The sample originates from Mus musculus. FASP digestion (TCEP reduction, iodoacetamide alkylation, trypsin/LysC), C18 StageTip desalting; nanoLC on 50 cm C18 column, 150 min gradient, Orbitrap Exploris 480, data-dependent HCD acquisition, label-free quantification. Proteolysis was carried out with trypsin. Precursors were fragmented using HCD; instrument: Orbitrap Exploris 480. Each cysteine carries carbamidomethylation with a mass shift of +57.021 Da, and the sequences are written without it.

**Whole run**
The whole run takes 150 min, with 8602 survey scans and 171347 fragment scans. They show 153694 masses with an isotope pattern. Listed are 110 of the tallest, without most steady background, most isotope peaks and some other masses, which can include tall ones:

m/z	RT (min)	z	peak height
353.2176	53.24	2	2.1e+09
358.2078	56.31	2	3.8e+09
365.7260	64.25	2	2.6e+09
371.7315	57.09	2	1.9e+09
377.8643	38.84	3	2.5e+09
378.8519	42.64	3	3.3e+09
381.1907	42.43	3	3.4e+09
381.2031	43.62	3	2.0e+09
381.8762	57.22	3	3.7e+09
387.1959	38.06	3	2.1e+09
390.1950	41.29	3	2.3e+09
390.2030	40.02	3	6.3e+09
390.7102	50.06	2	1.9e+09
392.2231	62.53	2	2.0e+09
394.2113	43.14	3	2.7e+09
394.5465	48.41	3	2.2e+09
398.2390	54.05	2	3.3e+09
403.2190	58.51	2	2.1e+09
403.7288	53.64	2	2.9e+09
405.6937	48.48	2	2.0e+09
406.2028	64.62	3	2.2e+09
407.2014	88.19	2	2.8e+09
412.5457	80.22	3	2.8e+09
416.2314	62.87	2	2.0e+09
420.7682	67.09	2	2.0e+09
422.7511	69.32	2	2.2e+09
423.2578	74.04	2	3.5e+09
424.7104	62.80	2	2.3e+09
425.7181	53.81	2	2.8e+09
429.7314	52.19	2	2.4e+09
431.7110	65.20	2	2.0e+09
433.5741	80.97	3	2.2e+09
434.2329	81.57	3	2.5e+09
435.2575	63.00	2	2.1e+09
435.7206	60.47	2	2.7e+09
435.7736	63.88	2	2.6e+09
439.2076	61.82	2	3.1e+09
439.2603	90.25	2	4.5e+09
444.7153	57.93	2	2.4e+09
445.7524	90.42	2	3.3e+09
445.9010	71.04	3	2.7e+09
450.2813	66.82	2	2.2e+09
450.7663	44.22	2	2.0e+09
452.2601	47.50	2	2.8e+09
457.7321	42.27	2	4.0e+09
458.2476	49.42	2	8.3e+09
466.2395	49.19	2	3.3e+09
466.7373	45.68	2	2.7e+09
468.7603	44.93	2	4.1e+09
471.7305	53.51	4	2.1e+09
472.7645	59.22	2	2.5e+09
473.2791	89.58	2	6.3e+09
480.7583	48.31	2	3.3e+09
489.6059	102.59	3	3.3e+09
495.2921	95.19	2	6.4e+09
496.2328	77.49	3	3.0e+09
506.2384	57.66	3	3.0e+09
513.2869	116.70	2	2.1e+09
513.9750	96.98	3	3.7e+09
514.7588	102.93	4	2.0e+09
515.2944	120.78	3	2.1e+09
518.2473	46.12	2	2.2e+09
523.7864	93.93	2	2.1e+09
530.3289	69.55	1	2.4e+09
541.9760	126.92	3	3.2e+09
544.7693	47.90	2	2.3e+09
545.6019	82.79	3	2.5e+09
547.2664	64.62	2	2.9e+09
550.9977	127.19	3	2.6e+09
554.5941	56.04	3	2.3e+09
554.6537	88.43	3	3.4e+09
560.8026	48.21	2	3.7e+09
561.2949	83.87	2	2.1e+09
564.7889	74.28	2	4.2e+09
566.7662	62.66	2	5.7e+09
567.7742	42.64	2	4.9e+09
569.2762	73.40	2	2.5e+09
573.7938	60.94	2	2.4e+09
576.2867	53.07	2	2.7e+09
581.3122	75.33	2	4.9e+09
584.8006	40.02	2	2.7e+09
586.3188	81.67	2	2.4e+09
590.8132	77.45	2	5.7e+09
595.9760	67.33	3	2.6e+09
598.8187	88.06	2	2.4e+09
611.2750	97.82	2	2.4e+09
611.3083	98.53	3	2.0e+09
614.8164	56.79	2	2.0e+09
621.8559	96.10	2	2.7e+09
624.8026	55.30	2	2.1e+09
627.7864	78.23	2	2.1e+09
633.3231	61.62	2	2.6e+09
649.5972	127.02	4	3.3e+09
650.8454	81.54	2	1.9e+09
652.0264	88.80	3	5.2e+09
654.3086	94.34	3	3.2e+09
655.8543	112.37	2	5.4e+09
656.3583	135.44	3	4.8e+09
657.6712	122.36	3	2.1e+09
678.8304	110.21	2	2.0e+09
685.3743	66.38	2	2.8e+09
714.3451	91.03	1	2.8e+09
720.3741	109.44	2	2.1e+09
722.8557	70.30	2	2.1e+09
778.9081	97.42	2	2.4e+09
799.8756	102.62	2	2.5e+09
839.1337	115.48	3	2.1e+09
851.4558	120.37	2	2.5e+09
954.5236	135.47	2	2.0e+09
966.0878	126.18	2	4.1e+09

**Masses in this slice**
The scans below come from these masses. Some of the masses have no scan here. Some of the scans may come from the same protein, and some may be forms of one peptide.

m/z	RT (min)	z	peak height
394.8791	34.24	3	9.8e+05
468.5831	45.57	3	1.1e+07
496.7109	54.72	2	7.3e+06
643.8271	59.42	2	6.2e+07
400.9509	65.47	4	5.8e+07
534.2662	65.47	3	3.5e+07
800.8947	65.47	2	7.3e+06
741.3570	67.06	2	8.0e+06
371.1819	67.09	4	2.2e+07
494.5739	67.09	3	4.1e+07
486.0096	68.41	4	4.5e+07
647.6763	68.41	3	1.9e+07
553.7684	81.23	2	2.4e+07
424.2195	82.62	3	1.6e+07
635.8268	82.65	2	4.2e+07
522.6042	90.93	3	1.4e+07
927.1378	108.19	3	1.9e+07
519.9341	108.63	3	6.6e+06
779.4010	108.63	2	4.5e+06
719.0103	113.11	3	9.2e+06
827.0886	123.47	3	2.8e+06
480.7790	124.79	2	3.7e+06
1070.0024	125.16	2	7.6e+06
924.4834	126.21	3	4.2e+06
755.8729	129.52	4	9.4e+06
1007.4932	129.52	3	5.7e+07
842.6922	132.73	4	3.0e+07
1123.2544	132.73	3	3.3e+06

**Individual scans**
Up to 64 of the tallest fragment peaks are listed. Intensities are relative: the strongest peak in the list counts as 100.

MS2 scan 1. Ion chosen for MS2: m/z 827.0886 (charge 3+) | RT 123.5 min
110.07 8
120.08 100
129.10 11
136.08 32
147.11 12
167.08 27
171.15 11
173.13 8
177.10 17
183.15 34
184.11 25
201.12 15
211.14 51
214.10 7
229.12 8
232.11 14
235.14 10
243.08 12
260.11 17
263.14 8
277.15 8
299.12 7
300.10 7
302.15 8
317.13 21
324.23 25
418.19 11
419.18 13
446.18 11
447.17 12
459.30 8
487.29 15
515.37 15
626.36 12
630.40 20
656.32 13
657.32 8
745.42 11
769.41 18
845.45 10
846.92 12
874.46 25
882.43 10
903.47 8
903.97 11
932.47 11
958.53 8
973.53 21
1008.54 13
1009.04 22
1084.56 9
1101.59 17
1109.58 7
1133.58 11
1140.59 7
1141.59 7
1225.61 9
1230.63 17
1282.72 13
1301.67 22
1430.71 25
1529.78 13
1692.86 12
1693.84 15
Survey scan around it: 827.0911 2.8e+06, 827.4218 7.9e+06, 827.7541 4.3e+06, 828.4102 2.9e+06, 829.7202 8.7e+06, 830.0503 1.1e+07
Proposed peptides:
* QMGFPLIYVEAEQVEDDRVLK 0.99
Source protein: Puromycin-sensitive aminopeptidase (Npepps, Q11011)
Ion assignments: y1 +K at 147.11; y4 +RVL at 515.37; y5 +D at 630.40; y6 +D at 745.42; y7 +E at 874.46; y8 +V at 973.53; y9 +Q at 1101.59; y10 +E at 1230.63; y11 +A at 1301.67; y12 +E at 1430.71; y13 +V at 1529.78; y14 2+ +Y at 846.92; y15 2+ +I at 903.47; y17 2+ +PL at 1008.54; b2 +QM at 260.11; b3 +G at 317.13; y1-H2O at 129.10; y9-NH3 at 1084.56; b2-NH3 at 243.08; b3-H2O at 299.12; b3-NH3 at 300.10; b4-H2O at 446.18; b4-NH3 at 447.17; b6-H2O at 656.32; b7-H2O at 769.41; b8-H2O at 932.47; a2 at 232.11; internal-PL-CO at 183.15; internal-VE-CO at 201.12; internal-PL at 211.14; internal-VE at 229.12; internal-YV-CO at 235.14; internal-YV at 263.14; internal-IY at 277.15; internal-GFP at 302.15; internal-PLI at 324.23; internal-PLIY at 487.29; imm(F) at 120.08; imm(Y) at 136.08; y15 2+ iso1 at 903.97; y17 2+ iso1 at 1009.04

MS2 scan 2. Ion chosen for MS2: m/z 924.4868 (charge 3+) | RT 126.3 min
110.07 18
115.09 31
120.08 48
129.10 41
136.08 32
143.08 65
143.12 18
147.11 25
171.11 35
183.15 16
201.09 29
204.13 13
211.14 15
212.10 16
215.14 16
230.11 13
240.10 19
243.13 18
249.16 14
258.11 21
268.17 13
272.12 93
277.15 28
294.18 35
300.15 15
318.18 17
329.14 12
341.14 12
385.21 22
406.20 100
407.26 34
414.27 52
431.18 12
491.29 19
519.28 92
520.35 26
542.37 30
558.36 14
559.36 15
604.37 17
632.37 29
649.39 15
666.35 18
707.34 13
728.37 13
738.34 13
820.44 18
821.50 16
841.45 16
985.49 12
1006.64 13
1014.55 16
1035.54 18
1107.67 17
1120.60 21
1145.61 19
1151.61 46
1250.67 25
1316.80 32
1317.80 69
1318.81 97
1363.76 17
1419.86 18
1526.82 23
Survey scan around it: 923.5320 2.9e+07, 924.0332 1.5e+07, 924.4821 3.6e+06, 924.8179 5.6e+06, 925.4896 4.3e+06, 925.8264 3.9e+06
Proposed peptides:
* AAELFGLTAEEIYLVHDELDKPLGK 0.99
Source protein: Probable peptidyl-tRNA hydrolase (Ptrh1, Q8BW00)
Ion assignments: y1 +K at 147.11; y2 +G at 204.13; y4 +PL at 414.27; y5 +K at 542.37; y9 at 1014.55; y10 +H at 1151.61; y11 +V at 1250.67; y12 +L at 1363.76; y13 +Y at 1526.82; y18 2+ at 1035.54; y20 2+ +GL at 1120.60; b2 +AA at 143.08; b3 +E at 272.12; b4 +L at 385.21; y1-H2O at 129.10; a2 at 115.09; internal-PLG at 268.17; internal-LFG at 318.18; internal-EIY at 406.20; internal-TAEE at 431.18; internal-EIYL at 519.28; imm(H) at 110.07; imm(F) at 120.08; imm(Y) at 136.08

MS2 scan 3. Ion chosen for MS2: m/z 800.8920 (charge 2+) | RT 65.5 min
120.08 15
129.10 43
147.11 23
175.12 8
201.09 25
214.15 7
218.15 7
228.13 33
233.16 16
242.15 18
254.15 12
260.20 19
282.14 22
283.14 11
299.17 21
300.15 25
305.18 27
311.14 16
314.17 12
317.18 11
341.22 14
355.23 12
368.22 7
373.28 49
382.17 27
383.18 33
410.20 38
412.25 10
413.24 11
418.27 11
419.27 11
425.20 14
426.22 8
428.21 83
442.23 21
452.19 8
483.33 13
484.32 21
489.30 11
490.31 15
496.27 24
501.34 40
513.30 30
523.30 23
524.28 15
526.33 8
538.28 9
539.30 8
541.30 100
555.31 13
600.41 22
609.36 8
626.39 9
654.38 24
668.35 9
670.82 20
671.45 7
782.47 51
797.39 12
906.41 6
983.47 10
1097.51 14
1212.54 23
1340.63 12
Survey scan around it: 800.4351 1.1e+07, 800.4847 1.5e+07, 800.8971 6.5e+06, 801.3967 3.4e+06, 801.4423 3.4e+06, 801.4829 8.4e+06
Proposed peptides:
* FIKDNWEELHNR 0.90
Source protein: Puromycin-sensitive aminopeptidase (Npepps, Q11011)
Ion assignments: y1 +R at 175.12; y3 +HN at 426.22; y4 +L at 539.30; y5 +E at 668.35; y6 +E at 797.39; y7 +W at 983.47; y8 +N at 1097.51; y9 +D at 1212.54; y10 +K at 1340.63; y10 2+ at 670.82; a2 at 233.16; imm(F) at 120.08

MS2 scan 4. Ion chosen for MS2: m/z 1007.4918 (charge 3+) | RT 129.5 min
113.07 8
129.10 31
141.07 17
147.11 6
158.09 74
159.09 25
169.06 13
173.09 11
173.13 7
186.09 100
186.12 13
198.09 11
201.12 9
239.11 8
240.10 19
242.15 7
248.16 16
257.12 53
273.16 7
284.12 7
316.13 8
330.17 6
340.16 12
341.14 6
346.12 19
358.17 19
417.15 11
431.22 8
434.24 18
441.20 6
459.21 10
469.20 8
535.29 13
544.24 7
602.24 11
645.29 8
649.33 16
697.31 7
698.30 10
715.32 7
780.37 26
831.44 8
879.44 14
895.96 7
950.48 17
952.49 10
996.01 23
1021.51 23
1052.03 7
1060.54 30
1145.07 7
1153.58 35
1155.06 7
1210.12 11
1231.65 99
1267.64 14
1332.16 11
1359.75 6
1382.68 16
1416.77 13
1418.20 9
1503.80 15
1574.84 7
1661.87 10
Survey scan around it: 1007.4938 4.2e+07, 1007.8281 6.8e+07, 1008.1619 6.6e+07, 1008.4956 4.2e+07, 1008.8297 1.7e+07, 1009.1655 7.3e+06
Proposed peptides:
* NAATEDLWESLESASGKPIAAVMNTWTK 0.99
Source protein: Puromycin-sensitive aminopeptidase (Npepps, Q11011)
Ion assignments: y1 +K at 147.11; y2 +T at 248.16; y3 +W at 434.24; y4 +T at 535.29; y5 +N at 649.33; y6 +M at 780.37; y7 +V at 879.44; y8 +A at 950.48; y9 +A at 1021.51; y11 +PI at 1231.65; y12 +K at 1359.75; y13 +G at 1416.77; y14 +S at 1503.80; y15 +A at 1574.84; y16 +S at 1661.87; y16 2+ at 831.44; y17 2+ +E at 895.96; y18 2+ +L at 952.49; y19 2+ +S at 996.01; y20 2+ +E at 1060.54; y21 2+ +W at 1153.58; y22 2+ +L at 1210.12; y23 2+ +D at 1267.64; y24 2+ +E at 1332.16; y25 2+ +T at 1382.68; y26 2+ +A at 1418.20; b2 +NA at 186.09; b3 +A at 257.12; b4 +T at 358.17; b6 +ED at 602.24; b7 +L at 715.32; y1-H2O at 129.10; y7-H2O 2+ at 431.22; y20-NH3 2+ at 1052.03; y21-NH3 2+ at 1145.07; b2-NH3 at 169.06; b3-H2O at 239.11; b3-NH3 at 240.10; b4-H2O at 340.16; b4-NH3 at 341.14; b5-H2O at 469.20; b7-H2O at 697.31; b7-NH3 at 698.30; a2 at 158.09; internal-AT at 173.09; internal-SL-CO at 173.13; internal-SL at 201.12; internal-AAV at 242.15; internal-SGK at 273.16; internal-WE at 316.13; internal-ESL at 330.17; internal-TED at 346.12; internal-TEDL at 459.21; internal-EDLW at 544.24; imm(W) at 159.09

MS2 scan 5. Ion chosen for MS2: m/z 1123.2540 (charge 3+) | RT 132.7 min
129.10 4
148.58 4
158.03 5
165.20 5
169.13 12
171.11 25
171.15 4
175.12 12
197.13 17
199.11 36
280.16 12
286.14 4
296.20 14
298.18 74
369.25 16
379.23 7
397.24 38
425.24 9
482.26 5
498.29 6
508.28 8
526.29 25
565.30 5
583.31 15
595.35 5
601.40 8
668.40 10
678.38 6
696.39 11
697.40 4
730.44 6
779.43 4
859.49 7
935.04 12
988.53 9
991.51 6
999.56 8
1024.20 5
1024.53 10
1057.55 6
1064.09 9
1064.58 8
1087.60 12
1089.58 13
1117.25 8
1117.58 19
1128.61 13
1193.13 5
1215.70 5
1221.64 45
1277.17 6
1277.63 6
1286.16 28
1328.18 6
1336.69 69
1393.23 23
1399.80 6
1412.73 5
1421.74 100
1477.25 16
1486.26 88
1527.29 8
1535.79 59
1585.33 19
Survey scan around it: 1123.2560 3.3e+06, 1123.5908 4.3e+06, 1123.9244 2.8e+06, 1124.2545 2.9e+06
Proposed peptides:
* TPVVEGLTEGEEEELRAELAKVEEEIVTLR 0.99
Source protein: Tumor protein D54 (Tpd52l2, Q9CYZ2)
Ion assignments: y1 +R at 175.12; y5 at 601.40; y6 +E at 730.44; y7 +E at 859.49; y8 +E at 988.53; y9 +V at 1087.60; y10 +K at 1215.70; y12 +LA at 1399.80; y16 2+ at 935.04; y17 2+ +E at 999.56; y18 2+ +E at 1064.09; y19 2+ +E at 1128.61; y20 2+ +E at 1193.13; y21 2+ +G at 1221.64; y22 2+ +E at 1286.16; y23 2+ +T at 1336.69; y24 2+ +L at 1393.23; y25 2+ +G at 1421.74; y26 2+ +E at 1486.26; y27 2+ +V at 1535.79; y27 3+ at 1024.20; y28 2+ +V at 1585.33; y29 3+ +P at 1089.58; b2 +TP at 199.11; b3 +V at 298.18; b4 +V at 397.24; b5 +E at 526.29; b6 +G at 583.31; b7 +L at 696.39; y22-NH3 2+ at 1277.63; y23-NH3 2+ at 1328.18; y25-H2O 2+ at 1412.73; y26-H2O 2+ at 1477.25; y27-NH3 2+ at 1527.29; b3-H2O at 280.16; b4-H2O at 379.23; b5-H2O at 508.28; b6-H2O at 565.30; b7-H2O at 678.38; b8-H2O at 779.43; a2 at 171.11; a4 at 369.25; a5 at 498.29; a7 at 668.40; parent-H2O 3+ at 1117.25; parent-NH3 3+ at 1117.58; internal-PV-CO at 169.13; internal-PV at 197.13; internal-VEG at 286.14; internal-PVV at 296.20; internal-PVVE at 425.24; internal-PVVEG at 482.26; internal-PVVEGL at 595.35; y27 3+ iso1 at 1024.53

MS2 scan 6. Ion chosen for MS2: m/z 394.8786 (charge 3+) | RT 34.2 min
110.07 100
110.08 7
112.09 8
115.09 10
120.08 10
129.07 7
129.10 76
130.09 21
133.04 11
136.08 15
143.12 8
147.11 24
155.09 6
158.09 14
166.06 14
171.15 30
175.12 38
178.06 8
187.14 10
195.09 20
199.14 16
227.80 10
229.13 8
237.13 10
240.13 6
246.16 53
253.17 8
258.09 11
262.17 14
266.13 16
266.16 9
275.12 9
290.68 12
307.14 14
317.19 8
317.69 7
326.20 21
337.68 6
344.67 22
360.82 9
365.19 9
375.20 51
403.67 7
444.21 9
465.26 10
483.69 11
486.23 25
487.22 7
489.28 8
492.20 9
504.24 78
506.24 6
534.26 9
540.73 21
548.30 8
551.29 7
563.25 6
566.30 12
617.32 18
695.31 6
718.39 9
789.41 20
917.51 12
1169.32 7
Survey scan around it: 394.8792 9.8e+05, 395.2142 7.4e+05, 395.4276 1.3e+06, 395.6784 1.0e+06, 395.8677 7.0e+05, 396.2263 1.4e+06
Proposed peptides:
* AGHKATLEEAR 0.99
Source protein: Puromycin-sensitive aminopeptidase (Npepps, Q11011)
Ion assignments: y1 +R at 175.12; y2 +A at 246.16; y3 +E at 375.20; y4 +E at 504.24; y5 +L at 617.32; y7 +AT at 789.41; y8 +K at 917.51; b2 +AG at 129.07; b3 +H at 266.13; b5 +KA at 465.26; b6 +T at 566.30; y1-NH3 at 158.09; y2-NH3 at 229.13; y4-H2O at 486.23; internal-GH at 195.09; internal-HK at 266.16; imm(H) at 110.07; imm(R-NH3) at 112.09

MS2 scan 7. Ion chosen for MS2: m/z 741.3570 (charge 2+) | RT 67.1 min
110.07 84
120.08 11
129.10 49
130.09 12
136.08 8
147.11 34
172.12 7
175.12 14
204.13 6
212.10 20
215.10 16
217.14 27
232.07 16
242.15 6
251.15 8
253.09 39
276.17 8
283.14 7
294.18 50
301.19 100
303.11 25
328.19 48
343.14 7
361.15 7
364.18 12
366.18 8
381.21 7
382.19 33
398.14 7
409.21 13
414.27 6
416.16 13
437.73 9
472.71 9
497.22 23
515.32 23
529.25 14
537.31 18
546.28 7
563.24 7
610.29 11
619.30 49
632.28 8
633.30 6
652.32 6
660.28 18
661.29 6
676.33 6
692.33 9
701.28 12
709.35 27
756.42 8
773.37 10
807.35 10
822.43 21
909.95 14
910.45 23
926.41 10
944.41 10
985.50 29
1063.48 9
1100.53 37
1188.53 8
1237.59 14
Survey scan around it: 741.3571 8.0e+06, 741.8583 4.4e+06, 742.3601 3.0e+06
Proposed peptides:
* MLHDYIGDKDFK 0.99
Source protein: Puromycin-sensitive aminopeptidase (Npepps, Q11011)
Ion assignments: y1 +K at 147.11; y2 +F at 294.18; y3 +D at 409.21; y4 +K at 537.31; y5 +D at 652.32; y6 +G at 709.35; y7 +I at 822.43; y8 +Y at 985.50; y9 +D at 1100.53; y10 +H at 1237.59; y10 2+ at 619.30; b3 +MLH at 382.19; b4 +D at 497.22; b5 +Y at 660.28; b6 +I at 773.37; b10 at 1188.53; y1-H2O at 129.10; y1-NH3 at 130.09; y2-H2O at 276.17; y6-NH3 at 692.33; y10-H2O 2+ at 610.29; b3-H2O at 364.18; a2 at 217.14; a5 at 632.28; internal-LH at 251.15; internal-HD at 253.09; internal-LHD at 366.18; imm(H) at 110.07; imm(F) at 120.08; imm(Y) at 136.08

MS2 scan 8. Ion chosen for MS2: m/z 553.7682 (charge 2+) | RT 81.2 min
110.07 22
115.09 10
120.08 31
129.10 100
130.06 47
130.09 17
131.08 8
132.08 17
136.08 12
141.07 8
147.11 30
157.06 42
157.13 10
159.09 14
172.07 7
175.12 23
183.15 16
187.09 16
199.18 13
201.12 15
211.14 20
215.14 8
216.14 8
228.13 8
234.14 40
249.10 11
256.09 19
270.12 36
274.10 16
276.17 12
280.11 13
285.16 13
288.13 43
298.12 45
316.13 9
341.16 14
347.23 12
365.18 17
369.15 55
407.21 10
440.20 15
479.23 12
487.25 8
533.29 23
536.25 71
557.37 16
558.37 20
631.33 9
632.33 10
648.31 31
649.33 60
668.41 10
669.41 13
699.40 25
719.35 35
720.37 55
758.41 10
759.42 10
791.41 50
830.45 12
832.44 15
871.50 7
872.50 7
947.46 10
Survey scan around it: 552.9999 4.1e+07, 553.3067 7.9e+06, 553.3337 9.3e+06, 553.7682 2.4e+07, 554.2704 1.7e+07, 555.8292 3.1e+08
Proposed peptides:
* EWAALGNMSK 0.99
Source protein: Golgi resident protein GCP60 (Acbd3, Q8BMP6)
Ion assignments: y1 +K at 147.11; y2 +S at 234.14; y3 +M at 365.18; y4 +N at 479.23; y5 +G at 536.25; y6 +L at 649.33; y7 +A at 720.37; y8 +A at 791.41; b2 +EW at 316.13; y1-H2O at 129.10; y1-NH3 at 130.09; y2-H2O at 216.14; b2-H2O at 298.12; b3-H2O at 369.15; a2 at 288.13; internal-LGN at 285.16; imm(W) at 159.09

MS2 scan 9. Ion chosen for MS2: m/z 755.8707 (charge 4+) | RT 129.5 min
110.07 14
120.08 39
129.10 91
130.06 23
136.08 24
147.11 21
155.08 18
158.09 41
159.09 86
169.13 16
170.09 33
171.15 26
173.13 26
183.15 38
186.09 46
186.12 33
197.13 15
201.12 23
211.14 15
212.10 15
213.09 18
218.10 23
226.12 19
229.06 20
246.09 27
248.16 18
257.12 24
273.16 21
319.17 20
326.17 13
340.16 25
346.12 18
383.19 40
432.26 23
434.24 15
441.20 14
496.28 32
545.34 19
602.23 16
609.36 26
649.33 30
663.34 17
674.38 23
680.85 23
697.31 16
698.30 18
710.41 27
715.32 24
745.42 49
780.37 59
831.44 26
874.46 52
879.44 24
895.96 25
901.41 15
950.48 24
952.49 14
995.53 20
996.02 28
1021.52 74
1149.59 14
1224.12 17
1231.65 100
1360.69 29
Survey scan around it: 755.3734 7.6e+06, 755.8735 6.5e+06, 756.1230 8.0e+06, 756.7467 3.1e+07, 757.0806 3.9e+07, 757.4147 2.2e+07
The same neutral mass as scan 4, at another charge and at about the same time. The peaks in common include that scan's y7, y8, y9, y11, y16 2+, y17 2+, y18 2+ and y19 2+.
Proposed peptides:
* NAATEDLWESLESASGKPIAAVMNTWTK 0.99
Source protein: Puromycin-sensitive aminopeptidase (Npepps, Q11011)
Ion assignments: y1 +K at 147.11; y2 +T at 248.16; y3 +W at 434.24; y5 +NT at 649.33; y6 +M at 780.37; y7 +V at 879.44; y8 +A at 950.48; y9 +A at 1021.52; y11 +PI at 1231.65; y16 2+ at 831.44; y17 2+ +E at 895.96; y18 2+ +L at 952.49; y19 2+ +S at 996.02; b2 +NA at 186.09; b3 +A at 257.12; b6 +TED at 602.23; b7 +L at 715.32; b8 +W at 901.41; y1-H2O at 129.10; b4-H2O at 340.16; b7-H2O at 697.31; b7-NH3 at 698.30; a2 at 158.09; internal-SL-CO at 173.13; internal-PI-CO at 183.15; internal-GK at 186.12; internal-SL at 201.12; internal-PI at 211.14; internal-MN-CO at 218.10; internal-MN at 246.09; internal-SGK at 273.16; internal-TED at 346.12; imm(W) at 159.09
Likely co-fragmented peptide: VVPVADIITPNQFEAELLSGR/3 at m/z 756.75, with y3 at 319.17; y4 at 432.26; y5 at 545.34; y6 at 674.38; y7 at 745.42; y8 at 874.46; y10 at 1149.59; y12 at 1360.69

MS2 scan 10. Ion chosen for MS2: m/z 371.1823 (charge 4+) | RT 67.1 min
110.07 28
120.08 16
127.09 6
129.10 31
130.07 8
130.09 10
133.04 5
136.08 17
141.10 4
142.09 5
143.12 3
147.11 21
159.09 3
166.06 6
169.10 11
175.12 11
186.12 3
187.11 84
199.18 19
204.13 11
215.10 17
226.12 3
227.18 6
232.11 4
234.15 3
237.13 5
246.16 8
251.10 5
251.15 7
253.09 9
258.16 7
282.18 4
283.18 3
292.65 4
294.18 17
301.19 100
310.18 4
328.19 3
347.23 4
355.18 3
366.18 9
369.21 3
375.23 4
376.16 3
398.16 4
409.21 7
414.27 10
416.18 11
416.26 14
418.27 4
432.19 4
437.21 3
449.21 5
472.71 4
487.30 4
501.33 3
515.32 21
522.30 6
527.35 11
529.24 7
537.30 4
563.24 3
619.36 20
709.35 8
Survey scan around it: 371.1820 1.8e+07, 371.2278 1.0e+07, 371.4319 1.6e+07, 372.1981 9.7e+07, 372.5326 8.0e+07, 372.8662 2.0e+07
Same neutral mass as scan 7, at another charge and at about the same time. Shared peaks include scan 7's y1, y2, y3, y4 and y6.
Proposed peptides:
* MLHDYIGDKDFK 0.90
Source protein: Puromycin-sensitive aminopeptidase (Npepps, Q11011)
Ion assignments: y1 +K at 147.11; y2 +F at 294.18; y3 +D at 409.21; y4 +K at 537.30; y6 +GD at 709.35; y6 2+ at 355.18; y1-H2O at 129.10; y1-NH3 at 130.09; imm(H) at 110.07; imm(F) at 120.08; imm(Y) at 136.08

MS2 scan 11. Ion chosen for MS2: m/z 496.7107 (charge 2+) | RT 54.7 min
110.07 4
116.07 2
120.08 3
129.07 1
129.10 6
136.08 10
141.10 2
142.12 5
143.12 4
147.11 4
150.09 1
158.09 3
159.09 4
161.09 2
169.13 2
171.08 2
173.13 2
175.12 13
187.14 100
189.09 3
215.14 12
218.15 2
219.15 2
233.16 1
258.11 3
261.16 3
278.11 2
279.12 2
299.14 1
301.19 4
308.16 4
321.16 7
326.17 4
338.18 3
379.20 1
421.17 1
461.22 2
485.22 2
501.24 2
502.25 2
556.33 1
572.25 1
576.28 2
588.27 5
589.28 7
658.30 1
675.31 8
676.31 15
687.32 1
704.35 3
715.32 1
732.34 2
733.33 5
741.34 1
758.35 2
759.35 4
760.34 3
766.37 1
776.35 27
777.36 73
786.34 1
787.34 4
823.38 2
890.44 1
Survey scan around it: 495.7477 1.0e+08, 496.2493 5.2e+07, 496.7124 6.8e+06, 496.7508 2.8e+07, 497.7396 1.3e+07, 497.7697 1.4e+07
Proposed peptides:
* TDWECPGK 0.90
Source protein: Antileukoproteinase (Slpi, P97430)
Ion assignments: y1 +K at 147.11; y3 +PG at 301.19; y4 +C at 461.22; y6 +WE at 776.35; y1-H2O at 129.10; y5-H2O at 572.25; a2 at 189.09; imm(W) at 159.09

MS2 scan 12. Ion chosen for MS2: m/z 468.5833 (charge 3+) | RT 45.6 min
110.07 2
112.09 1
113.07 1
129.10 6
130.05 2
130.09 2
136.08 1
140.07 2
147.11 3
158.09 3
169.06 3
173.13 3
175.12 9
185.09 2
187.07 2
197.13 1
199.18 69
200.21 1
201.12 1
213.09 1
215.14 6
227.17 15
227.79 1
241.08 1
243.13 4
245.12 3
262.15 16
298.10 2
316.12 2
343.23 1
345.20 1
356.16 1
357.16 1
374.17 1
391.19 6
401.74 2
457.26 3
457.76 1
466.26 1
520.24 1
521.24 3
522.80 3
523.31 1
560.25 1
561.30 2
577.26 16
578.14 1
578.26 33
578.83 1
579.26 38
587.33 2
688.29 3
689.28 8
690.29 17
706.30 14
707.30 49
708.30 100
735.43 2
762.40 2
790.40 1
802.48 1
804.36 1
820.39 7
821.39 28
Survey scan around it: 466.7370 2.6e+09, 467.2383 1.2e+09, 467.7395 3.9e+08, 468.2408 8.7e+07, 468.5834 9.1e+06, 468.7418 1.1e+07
Proposed peptides:
* ETELELKEKER 0.90
Source protein: Septin-8 (Septin8, Q8CHH9)
Ion assignments: y1 +R at 175.12; y4 +EKE at 561.30; y5 2+ +K at 345.20; y6 +L at 802.48; y6 2+ at 401.74; y7 2+ +E at 466.26; y8 2+ +L at 522.80; y9 2+ +E at 587.33; y1-NH3 at 158.09; y7-H2O 2+ at 457.26; b2-H2O at 213.09; imm(R-NH3) at 112.09

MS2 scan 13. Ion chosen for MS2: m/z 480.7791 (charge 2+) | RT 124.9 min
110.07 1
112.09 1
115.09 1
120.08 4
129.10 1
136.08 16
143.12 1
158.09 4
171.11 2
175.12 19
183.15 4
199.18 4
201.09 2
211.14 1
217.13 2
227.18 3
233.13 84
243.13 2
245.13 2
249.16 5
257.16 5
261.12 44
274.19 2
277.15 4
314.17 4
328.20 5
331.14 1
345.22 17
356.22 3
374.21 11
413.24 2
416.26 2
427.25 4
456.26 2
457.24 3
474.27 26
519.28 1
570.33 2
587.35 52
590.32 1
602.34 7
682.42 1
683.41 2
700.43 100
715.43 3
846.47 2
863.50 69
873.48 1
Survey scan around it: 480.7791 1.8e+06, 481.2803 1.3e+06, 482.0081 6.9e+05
Proposed peptides:
* PYLIEAVR 0.95
Source protein: Hydroxyacyl-coenzyme A dehydrogenase, mitochondrial (Hadh, Q61425)
Ion assignments: y1 +R at 175.12; y2 +V at 274.19; y3 +A at 345.22; y4 +E at 474.27; y5 +I at 587.35; y6 +L at 700.43; y7 +Y at 863.50; b2 +PY at 261.12; b3 +L at 374.21; y1-NH3 at 158.09; y2-NH3 at 257.16; y3-NH3 at 328.20; y4-H2O at 456.26; y4-NH3 at 457.24; y5-NH3 at 570.33; y6-H2O at 682.42; y6-NH3 at 683.41; y7-NH3 at 846.47; a2 at 233.13; internal-AV-CO at 143.12; internal-AV at 171.11; internal-LI-CO at 199.18; internal-EA at 201.09; internal-LI at 227.18; internal-IE at 243.13; internal-YL-CO at 249.16; internal-YL at 277.15; internal-IEA at 314.17; internal-LIE at 356.22; internal-IEAV at 413.24; internal-LIEA at 427.25; internal-YLIE at 519.28; imm(R-NH3) at 112.09; imm(Y) at 136.08

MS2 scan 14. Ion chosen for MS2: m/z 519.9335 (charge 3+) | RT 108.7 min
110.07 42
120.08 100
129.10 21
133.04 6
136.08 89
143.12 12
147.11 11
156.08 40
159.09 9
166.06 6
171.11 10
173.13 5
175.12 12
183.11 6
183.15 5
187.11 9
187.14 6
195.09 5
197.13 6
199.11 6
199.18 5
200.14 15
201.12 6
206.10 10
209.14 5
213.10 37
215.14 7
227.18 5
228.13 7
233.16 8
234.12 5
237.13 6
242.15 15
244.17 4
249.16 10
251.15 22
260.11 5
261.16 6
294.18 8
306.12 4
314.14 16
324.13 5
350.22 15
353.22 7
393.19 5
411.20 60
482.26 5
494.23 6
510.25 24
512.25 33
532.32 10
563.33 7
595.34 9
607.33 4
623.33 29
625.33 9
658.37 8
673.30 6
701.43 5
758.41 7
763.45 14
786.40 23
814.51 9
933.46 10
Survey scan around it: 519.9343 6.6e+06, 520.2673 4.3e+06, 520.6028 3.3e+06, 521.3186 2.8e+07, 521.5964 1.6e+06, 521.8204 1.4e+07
Proposed peptides:
* IHVCLYFITPTGH 0.99
Source protein: Septin-8 (Septin8, Q8CHH9) (or a close relative)
Ion assignments: y1 +H at 156.08; y2 +G at 213.10; y3 +T at 314.14; y4 +P at 411.20; y4 2+ at 206.10; y5 +T at 512.25; y6 +I at 625.33; b2 +IH at 251.15; b3 +V at 350.22; b4 +C at 510.25; b5 +L at 623.33; b6 +Y at 786.40; b7 +F at 933.46; y2-H2O at 195.09; y4-H2O at 393.19; y5-H2O at 494.23; a4 at 482.26; a5 at 595.34; a6 at 758.41; internal-TP-CO at 171.11; internal-IT-CO at 187.14; internal-IT-H2O at 197.13; internal-TP at 199.11; internal-HV-CO at 209.14; internal-IT at 215.14; internal-FI-CO at 233.16; internal-HV at 237.13; internal-VC at 260.11; internal-FI at 261.16; imm(H) at 110.07; imm(F) at 120.08; imm(C(cam)) at 133.04; imm(Y) at 136.08

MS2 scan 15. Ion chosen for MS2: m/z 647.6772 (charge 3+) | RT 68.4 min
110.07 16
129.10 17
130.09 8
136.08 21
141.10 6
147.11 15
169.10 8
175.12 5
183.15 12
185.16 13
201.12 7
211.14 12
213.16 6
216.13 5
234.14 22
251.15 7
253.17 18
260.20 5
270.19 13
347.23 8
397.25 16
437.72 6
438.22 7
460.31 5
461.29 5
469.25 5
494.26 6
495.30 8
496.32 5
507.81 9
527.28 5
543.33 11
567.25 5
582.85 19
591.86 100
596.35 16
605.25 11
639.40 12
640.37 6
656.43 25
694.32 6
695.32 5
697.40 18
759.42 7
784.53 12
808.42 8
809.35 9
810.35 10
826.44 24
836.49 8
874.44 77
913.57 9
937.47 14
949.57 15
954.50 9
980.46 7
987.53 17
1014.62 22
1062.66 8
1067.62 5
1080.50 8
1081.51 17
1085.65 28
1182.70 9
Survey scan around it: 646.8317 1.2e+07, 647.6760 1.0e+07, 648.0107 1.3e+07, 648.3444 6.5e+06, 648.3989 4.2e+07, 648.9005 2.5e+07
Proposed peptides:
* LRPQTYDLQESNVHLK 0.99
Source protein: Septin-8 (Septin8, Q8CHH9)
Ion assignments: y1 +K at 147.11; y2 +L at 260.20; y3 +H at 397.25; y6 +SNV at 697.40; y7 +E at 826.44; y8 +Q at 954.50; b2 +LR at 270.19; b4 +PQ at 495.30; b5 +T at 596.35; b6 +Y at 759.42; b7 +D at 874.44; b7 2+ at 437.72; b8 +L at 987.53; b8 2+ at 494.26; y1-H2O at 129.10; y1-NH3 at 130.09; y8-NH3 at 937.47; b2-NH3 at 253.17; b3-H2O 2+ at 175.12; internal-PQTYD at 605.25; imm(H) at 110.07; imm(Y) at 136.08
Likely co-fragmented peptide: LPATEKPVLLSK/2 at m/z 648.40, with b2 at 211.14; y2 at 234.14; y3 at 347.23; y4 at 460.31; b6 at 640.37; y6 at 656.43; y7 at 784.53; b8 at 836.49; y8 at 913.57; b9 at 949.57; y9 at 1014.62; b10 at 1062.66; y10 at 1085.65; y11 at 1182.70

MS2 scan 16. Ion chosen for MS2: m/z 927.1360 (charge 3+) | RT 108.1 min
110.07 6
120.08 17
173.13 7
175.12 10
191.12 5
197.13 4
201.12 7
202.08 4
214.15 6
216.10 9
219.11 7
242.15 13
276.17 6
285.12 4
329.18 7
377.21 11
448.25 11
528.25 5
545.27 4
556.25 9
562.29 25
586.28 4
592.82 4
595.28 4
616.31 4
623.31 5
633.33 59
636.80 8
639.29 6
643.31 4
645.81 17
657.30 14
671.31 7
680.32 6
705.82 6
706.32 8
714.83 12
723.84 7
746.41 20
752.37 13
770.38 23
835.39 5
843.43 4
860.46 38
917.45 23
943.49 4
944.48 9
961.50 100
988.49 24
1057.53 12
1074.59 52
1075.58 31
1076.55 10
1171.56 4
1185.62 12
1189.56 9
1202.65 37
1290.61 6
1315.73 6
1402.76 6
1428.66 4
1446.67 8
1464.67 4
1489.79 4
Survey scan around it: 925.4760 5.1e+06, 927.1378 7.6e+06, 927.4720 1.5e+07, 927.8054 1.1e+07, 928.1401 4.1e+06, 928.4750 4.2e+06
Proposed peptides:
* FAAEHTIFASNTSSLQITNIANATTR 0.99
Source protein: Hydroxyacyl-coenzyme A dehydrogenase, mitochondrial (Hadh, Q61425)
Ion assignments: y1 +R at 175.12; y2 +T at 276.17; y3 +T at 377.21; y4 +A at 448.25; y5 +N at 562.29; y6 +A at 633.33; y7 +I at 746.41; y8 +N at 860.46; y9 +T at 961.50; y10 +I at 1074.59; y11 +Q at 1202.65; y12 +L at 1315.73; y13 +S at 1402.76; y14 +S at 1489.79; b2 +FA at 219.11; b5 +AEH at 556.25; b6 +T at 657.30; b7 +I at 770.38; b8 +F at 917.45; b9 +A at 988.49; b11 +SN at 1189.56; b11 2+ at 595.28; b12 +T at 1290.61; b12 2+ at 645.81; b14 +SS at 1464.67; y5-NH3 at 545.27; y6-NH3 at 616.31; y8-NH3 at 843.43; y9-H2O at 943.49; y9-NH3 at 944.48; y11-NH3 at 1185.62; y11-H2O 2+ at 592.82; b6-H2O at 639.29; b7-H2O at 752.37; b11-H2O at 1171.56; b11-H2O 2+ at 586.28; b12-H2O 2+ at 636.80; b13-H2O 2+ at 680.32; b14-H2O at 1446.67; b14-H2O 2+ at 723.84; a2 at 191.12; a5 at 528.25; internal-SL-CO at 173.13; internal-SL at 201.12; internal-SN at 202.08; internal-LQ-CO at 214.15; internal-NT at 216.10; internal-LQ at 242.15; internal-SLQ at 329.18; imm(H) at 110.07; imm(F) at 120.08

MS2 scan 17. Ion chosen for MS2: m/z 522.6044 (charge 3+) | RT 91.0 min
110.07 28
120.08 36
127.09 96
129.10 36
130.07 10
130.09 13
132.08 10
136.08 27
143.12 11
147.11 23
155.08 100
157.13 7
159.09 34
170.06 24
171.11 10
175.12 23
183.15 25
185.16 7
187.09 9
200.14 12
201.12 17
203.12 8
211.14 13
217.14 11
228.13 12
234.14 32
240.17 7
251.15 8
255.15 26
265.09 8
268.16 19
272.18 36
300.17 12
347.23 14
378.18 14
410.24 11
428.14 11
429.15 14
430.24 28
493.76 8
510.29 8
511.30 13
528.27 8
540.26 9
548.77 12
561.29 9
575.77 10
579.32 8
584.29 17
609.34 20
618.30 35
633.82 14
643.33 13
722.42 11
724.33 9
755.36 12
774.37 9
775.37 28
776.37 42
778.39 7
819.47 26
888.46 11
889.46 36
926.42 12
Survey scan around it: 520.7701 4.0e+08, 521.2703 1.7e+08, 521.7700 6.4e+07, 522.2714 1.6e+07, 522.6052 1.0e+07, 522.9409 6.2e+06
Proposed peptides:
* WLVAGLGNHGMPGTR 0.99
Source protein: Probable peptidyl-tRNA hydrolase (Ptrh1, Q8BW00)
Ion assignments: y1 +R at 175.12; y4 +PGT at 430.24; y6 +GM at 618.30; y7 +H at 755.36; y7 2+ at 378.18; y9 +GN at 926.42; y11 2+ +GL at 548.77; y12 2+ +A at 584.29; y13 2+ +V at 633.82; b2 +WL at 300.17; y11-NH3 2+ at 540.26; y12-NH3 2+ at 575.77; a2 at 272.18; internal-VAG at 228.13; imm(H) at 110.07; imm(W) at 159.09

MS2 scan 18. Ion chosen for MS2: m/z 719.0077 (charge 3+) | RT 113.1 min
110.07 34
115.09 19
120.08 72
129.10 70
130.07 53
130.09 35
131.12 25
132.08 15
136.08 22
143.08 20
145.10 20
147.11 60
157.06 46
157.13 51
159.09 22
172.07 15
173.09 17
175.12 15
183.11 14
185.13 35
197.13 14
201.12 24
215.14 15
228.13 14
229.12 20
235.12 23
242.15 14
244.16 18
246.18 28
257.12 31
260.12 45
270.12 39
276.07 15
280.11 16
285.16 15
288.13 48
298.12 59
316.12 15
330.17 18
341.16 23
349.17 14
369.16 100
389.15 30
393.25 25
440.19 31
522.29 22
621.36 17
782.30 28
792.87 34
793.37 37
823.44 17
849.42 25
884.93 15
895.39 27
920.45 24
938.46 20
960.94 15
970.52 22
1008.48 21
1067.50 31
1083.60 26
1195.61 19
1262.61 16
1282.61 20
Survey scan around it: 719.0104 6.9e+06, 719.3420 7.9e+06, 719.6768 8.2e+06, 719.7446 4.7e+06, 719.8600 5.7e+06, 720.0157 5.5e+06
Proposed peptides:
* EWAALGNMSKEDAMVEFVK 0.99
Source protein: Golgi resident protein GCP60 (Acbd3, Q8BMP6)
Ion assignments: y1 +K at 147.11; y2 +V at 246.18; y3 +F at 393.25; y3 2+ at 197.13; y4 +E at 522.29; y5 +V at 621.36; y7 +AM at 823.44; y8 +D at 938.46; y9 +E at 1067.50; y10 +K at 1195.61; y14 2+ at 792.87; y15 2+ +L at 849.42; y16 2+ +A at 884.93; y17 2+ +A at 920.45; b2 +EW at 316.12; y1-H2O at 129.10; y1-NH3 at 130.09; b2-H2O at 298.12; b3-H2O at 369.16; b4-H2O at 440.19; a2 at 288.13; internal-AA-CO at 115.09; internal-AA at 143.08; internal-AL-CO at 157.13; internal-GN at 172.07; internal-AL at 185.13; internal-VE-CO at 201.12; internal-VE at 229.12; internal-ALG at 242.15; internal-LGN at 285.16; imm(F) at 120.08; imm(W) at 159.09; y14 2+ iso1 at 793.37

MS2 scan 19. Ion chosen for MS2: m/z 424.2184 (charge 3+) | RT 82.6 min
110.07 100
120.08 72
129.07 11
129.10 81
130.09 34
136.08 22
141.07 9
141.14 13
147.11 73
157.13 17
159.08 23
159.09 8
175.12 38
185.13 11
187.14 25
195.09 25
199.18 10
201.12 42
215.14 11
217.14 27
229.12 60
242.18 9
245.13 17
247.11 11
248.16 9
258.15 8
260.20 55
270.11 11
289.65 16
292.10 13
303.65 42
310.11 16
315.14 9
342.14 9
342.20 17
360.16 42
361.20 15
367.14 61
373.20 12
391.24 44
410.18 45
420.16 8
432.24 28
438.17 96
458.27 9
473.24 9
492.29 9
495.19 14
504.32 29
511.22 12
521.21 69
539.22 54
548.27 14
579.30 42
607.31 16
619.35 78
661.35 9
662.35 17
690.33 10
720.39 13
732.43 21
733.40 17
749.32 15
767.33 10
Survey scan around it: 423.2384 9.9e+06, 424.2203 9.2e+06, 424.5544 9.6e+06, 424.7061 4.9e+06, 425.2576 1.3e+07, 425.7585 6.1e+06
Proposed peptides:
* HGDGATLDIMLK 0.99
Source protein: Puromycin-sensitive aminopeptidase (Npepps, Q11011)
Ion assignments: y1 +K at 147.11; y2 +L at 260.20; y3 +M at 391.24; y4 +I at 504.32; y5 +D at 619.35; y6 +L at 732.43; b2 +HG at 195.09; b3 +D at 310.11; b4 +G at 367.14; b5 +A at 438.17; b6 +T at 539.22; b8 +LD at 767.33; y1-H2O at 129.10; y1-NH3 at 130.09; y2-H2O at 242.18; b3-H2O at 292.10; b5-H2O at 420.16; b6-H2O at 521.21; b8-H2O at 749.32; a5 at 410.18; a6 at 511.22; internal-GA at 129.07; internal-TL-CO at 187.14; internal-LD-CO at 201.12; internal-TL at 215.14; internal-IM-CO at 217.14; internal-LD at 229.12; internal-IM at 245.13; internal-LDI at 342.20; internal-DIM at 360.16; internal-LDIM at 473.24; imm(H) at 110.07

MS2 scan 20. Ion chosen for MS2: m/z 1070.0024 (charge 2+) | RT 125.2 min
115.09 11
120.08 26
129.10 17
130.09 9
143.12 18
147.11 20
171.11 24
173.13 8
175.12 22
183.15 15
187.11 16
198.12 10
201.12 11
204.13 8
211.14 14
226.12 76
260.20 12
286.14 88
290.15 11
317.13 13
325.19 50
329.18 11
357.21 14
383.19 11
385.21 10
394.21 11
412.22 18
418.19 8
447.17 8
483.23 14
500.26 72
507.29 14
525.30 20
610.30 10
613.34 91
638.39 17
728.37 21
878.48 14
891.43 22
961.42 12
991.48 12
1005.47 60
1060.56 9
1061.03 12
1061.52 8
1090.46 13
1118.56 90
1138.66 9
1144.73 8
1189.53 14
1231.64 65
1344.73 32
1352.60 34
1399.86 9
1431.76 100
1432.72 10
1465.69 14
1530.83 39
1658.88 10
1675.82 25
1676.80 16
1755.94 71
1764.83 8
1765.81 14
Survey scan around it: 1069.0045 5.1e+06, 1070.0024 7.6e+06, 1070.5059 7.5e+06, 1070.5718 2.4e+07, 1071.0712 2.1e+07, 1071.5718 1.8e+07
Relative to scan 1, the neutral mass is about 340.25 Da lighter. Shared peaks include scan 1's b3. Shifted by that mass: scan 1's y4 to 175.12 (y1 here), y5 to 290.15 (y2 here), y11 to 961.42 (y8 here), y12 to 1090.46 (y9 here), y13 to 1189.53 (y10 here).
Proposed peptides:
* QMGFPLIYVEAEQVEDDR 0.90
Source protein: Puromycin-sensitive aminopeptidase (Npepps, Q11011)
Ion assignments: y1 +R at 175.12; y2 +D at 290.15; y8 at 961.42; y9 +E at 1090.46; y10 +V at 1189.53; y11 +Y at 1352.60; y12 +I at 1465.69; y14 +PL at 1675.82; b3 +QMG at 317.13; b4-NH3 at 447.17; imm(F) at 120.08
Likely co-fragmented peptide: GLDVPQVSLIINYDLPNNR/2 at m/z 1070.57, with b2 at 171.11; b3 at 286.14; b4 at 385.21; y4 at 500.26; y5 at 613.34; y6 at 728.37; y7 at 891.43; y8 at 1005.47; y9 at 1118.56; y10 at 1231.64; y11 at 1344.73; y12 at 1431.76; y13 at 1530.83; y14 at 1658.88; y15 at 1755.94

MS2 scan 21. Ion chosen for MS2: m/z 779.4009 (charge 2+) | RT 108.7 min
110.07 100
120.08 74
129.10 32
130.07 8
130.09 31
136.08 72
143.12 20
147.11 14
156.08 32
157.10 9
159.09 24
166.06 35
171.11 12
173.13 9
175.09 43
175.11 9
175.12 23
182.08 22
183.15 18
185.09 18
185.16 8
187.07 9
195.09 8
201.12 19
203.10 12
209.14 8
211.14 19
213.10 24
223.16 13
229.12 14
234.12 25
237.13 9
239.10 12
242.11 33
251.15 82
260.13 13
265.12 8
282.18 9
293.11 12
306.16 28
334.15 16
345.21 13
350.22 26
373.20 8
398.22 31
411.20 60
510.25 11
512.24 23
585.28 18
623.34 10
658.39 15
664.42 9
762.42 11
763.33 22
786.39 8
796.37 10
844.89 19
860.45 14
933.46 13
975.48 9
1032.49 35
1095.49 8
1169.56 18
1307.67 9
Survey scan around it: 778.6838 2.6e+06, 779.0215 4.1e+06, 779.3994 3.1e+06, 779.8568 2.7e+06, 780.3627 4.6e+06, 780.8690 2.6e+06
The same neutral mass as scan 14, at another charge and at about the same time. Recurring here: scan 14's b4, b5, b6, b7, y1, y2, y4 and y5.
Proposed peptides:
* IHVCLYFITPTGH 0.99
Source protein: Septin-8 (Septin8, Q8CHH9) (or a close relative)
Ion assignments: y1 +H at 156.08; y2 +G at 213.10; y4 +PT at 411.20; y5 +T at 512.24; b2 +IH at 251.15; b3 +V at 350.22; b4 +C at 510.25; b5 +L at 623.34; b6 +Y at 786.39; b7 +F at 933.46; y2-H2O at 195.09; a2 at 223.16; internal-HV-CO at 209.14; internal-HV at 237.13; imm(H) at 110.07; imm(F) at 120.08; imm(Y) at 136.08

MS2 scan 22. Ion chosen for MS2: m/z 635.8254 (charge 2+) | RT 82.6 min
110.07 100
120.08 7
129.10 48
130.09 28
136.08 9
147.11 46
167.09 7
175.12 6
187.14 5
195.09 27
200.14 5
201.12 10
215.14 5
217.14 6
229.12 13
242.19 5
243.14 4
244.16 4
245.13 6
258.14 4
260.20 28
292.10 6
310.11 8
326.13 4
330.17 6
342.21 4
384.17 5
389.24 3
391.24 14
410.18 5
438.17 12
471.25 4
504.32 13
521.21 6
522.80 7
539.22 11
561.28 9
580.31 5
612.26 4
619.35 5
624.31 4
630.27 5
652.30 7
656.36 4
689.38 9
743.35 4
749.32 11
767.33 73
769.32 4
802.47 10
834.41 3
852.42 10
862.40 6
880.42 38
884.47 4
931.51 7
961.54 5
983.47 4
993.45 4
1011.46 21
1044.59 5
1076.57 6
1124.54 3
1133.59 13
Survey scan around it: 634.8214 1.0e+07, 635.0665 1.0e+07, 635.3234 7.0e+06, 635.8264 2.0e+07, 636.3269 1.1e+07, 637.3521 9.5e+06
The same neutral mass as scan 19, in a different charge state and at about the same time. The peaks in common include that scan's b5, b6, b8, y1, y2, y3, y4 and y5.
Proposed peptides:
* HGDGATLDIMLK 0.99
Source protein: Puromycin-sensitive aminopeptidase (Npepps, Q11011)
Ion assignments: y1 +K at 147.11; y2 +L at 260.20; y3 +M at 391.24; y4 +I at 504.32; y5 +D at 619.35; y9 at 961.54; y10 +D at 1076.57; y11 +G at 1133.59; b2 +HG at 195.09; b3 +D at 310.11; b5 +GA at 438.17; b6 +T at 539.22; b7 +L at 652.30; b8 +D at 767.33; b8 2+ at 384.17; b9 +I at 880.42; b10 +M at 1011.46; b11 +L at 1124.54; y1-H2O at 129.10; y1-NH3 at 130.09; y2-H2O at 242.19; b3-H2O at 292.10; b6-H2O at 521.21; b8-H2O at 749.32; b9-H2O at 862.40; b10-H2O at 993.45; a2 at 167.09; a5 at 410.18; a7 at 624.31; a9 at 852.42; a10 at 983.47; internal-TL-CO at 187.14; internal-LD-CO at 201.12; internal-TL at 215.14; internal-IM-CO at 217.14; internal-LD at 229.12; internal-IM at 245.13; internal-TLD at 330.17; imm(H) at 110.07

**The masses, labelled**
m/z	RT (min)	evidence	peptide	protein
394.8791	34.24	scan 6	AGHKATLEEAR	Npepps
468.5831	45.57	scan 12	ETELELKEKER	Septin8
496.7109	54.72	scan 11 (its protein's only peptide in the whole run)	TDWECPGK	Slpi (rests on one peptide)
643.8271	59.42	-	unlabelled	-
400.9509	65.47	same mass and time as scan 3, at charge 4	FIKDNWEELHNR	Npepps
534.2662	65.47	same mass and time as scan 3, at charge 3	FIKDNWEELHNR	Npepps
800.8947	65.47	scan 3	FIKDNWEELHNR	Npepps
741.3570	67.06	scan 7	MLHDYIGDKDFK	Npepps
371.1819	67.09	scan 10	MLHDYIGDKDFK	Npepps
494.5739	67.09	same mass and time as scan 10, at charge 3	MLHDYIGDKDFK	Npepps
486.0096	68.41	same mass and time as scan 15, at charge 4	LRPQTYDLQESNVHLK	Septin8
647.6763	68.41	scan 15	LRPQTYDLQESNVHLK	Septin8
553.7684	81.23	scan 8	EWAALGNMSK	Acbd3
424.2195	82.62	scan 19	HGDGATLDIMLK	Npepps
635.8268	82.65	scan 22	HGDGATLDIMLK	Npepps
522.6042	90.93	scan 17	WLVAGLGNHGMPGTR	Ptrh1
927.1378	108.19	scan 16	FAAEHTIFASNTSSLQITNIANATTR	Hadh
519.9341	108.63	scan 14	IHVCLYFITPTGH	Septin8 (or a close relative)
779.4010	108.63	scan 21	IHVCLYFITPTGH	Septin8 (or a close relative)
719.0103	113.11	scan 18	EWAALGNMSKEDAMVEFVK	Acbd3
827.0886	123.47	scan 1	QMGFPLIYVEAEQVEDDRVLK	Npepps
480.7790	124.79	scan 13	PYLIEAVR	Hadh
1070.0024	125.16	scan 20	QMGFPLIYVEAEQVEDDR	Npepps
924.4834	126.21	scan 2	AAELFGLTAEEIYLVHDELDKPLGK	Ptrh1
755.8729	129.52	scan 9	NAATEDLWESLESASGKPIAAVMNTWTK	Npepps
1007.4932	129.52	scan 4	NAATEDLWESLESASGKPIAAVMNTWTK	Npepps
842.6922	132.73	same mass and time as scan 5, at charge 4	TPVVEGLTEGEEEELRAELAKVEEEIVTLR	Tpd52l2
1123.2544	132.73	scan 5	TPVVEGLTEGEEEELRAELAKVEEEIVTLR	Tpd52l2

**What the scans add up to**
- Scans 1, 3, 4, 6, 7, 9, 10, 19, 20 and 22: 7 peptides of Puromycin-sensitive aminopeptidase (Npepps, Q11011). These scans cover residues 448-459, 473-521, 717-727, 755-766 and 831-842 of its 920 residues.
- Scans 2 and 17: 2 peptides of Probable peptidyl-tRNA hydrolase (Ptrh1, Q8BW00). These scans cover residues 21-35 and 95-119 of its 204 residues.
- Scans 8 and 18: 2 peptides of Golgi resident protein GCP60 (Acbd3, Q8BMP6). These scans cover residues 142-160 of its 525 residues.
- Scans 12, 14, 15 and 21: 3 peptides of Septin-8 (Septin8, Q8CHH9). These scans cover residues 83-98, 150-162 and 354-364 of its 429 residues. 1 of the peptides could also come from a close relative.
- Scans 13 and 16: 2 peptides of Hydroxyacyl-coenzyme A dehydrogenase, mitochondrial (Hadh, Q61425). These scans cover residues 137-162 and 225-232 of its 314 residues.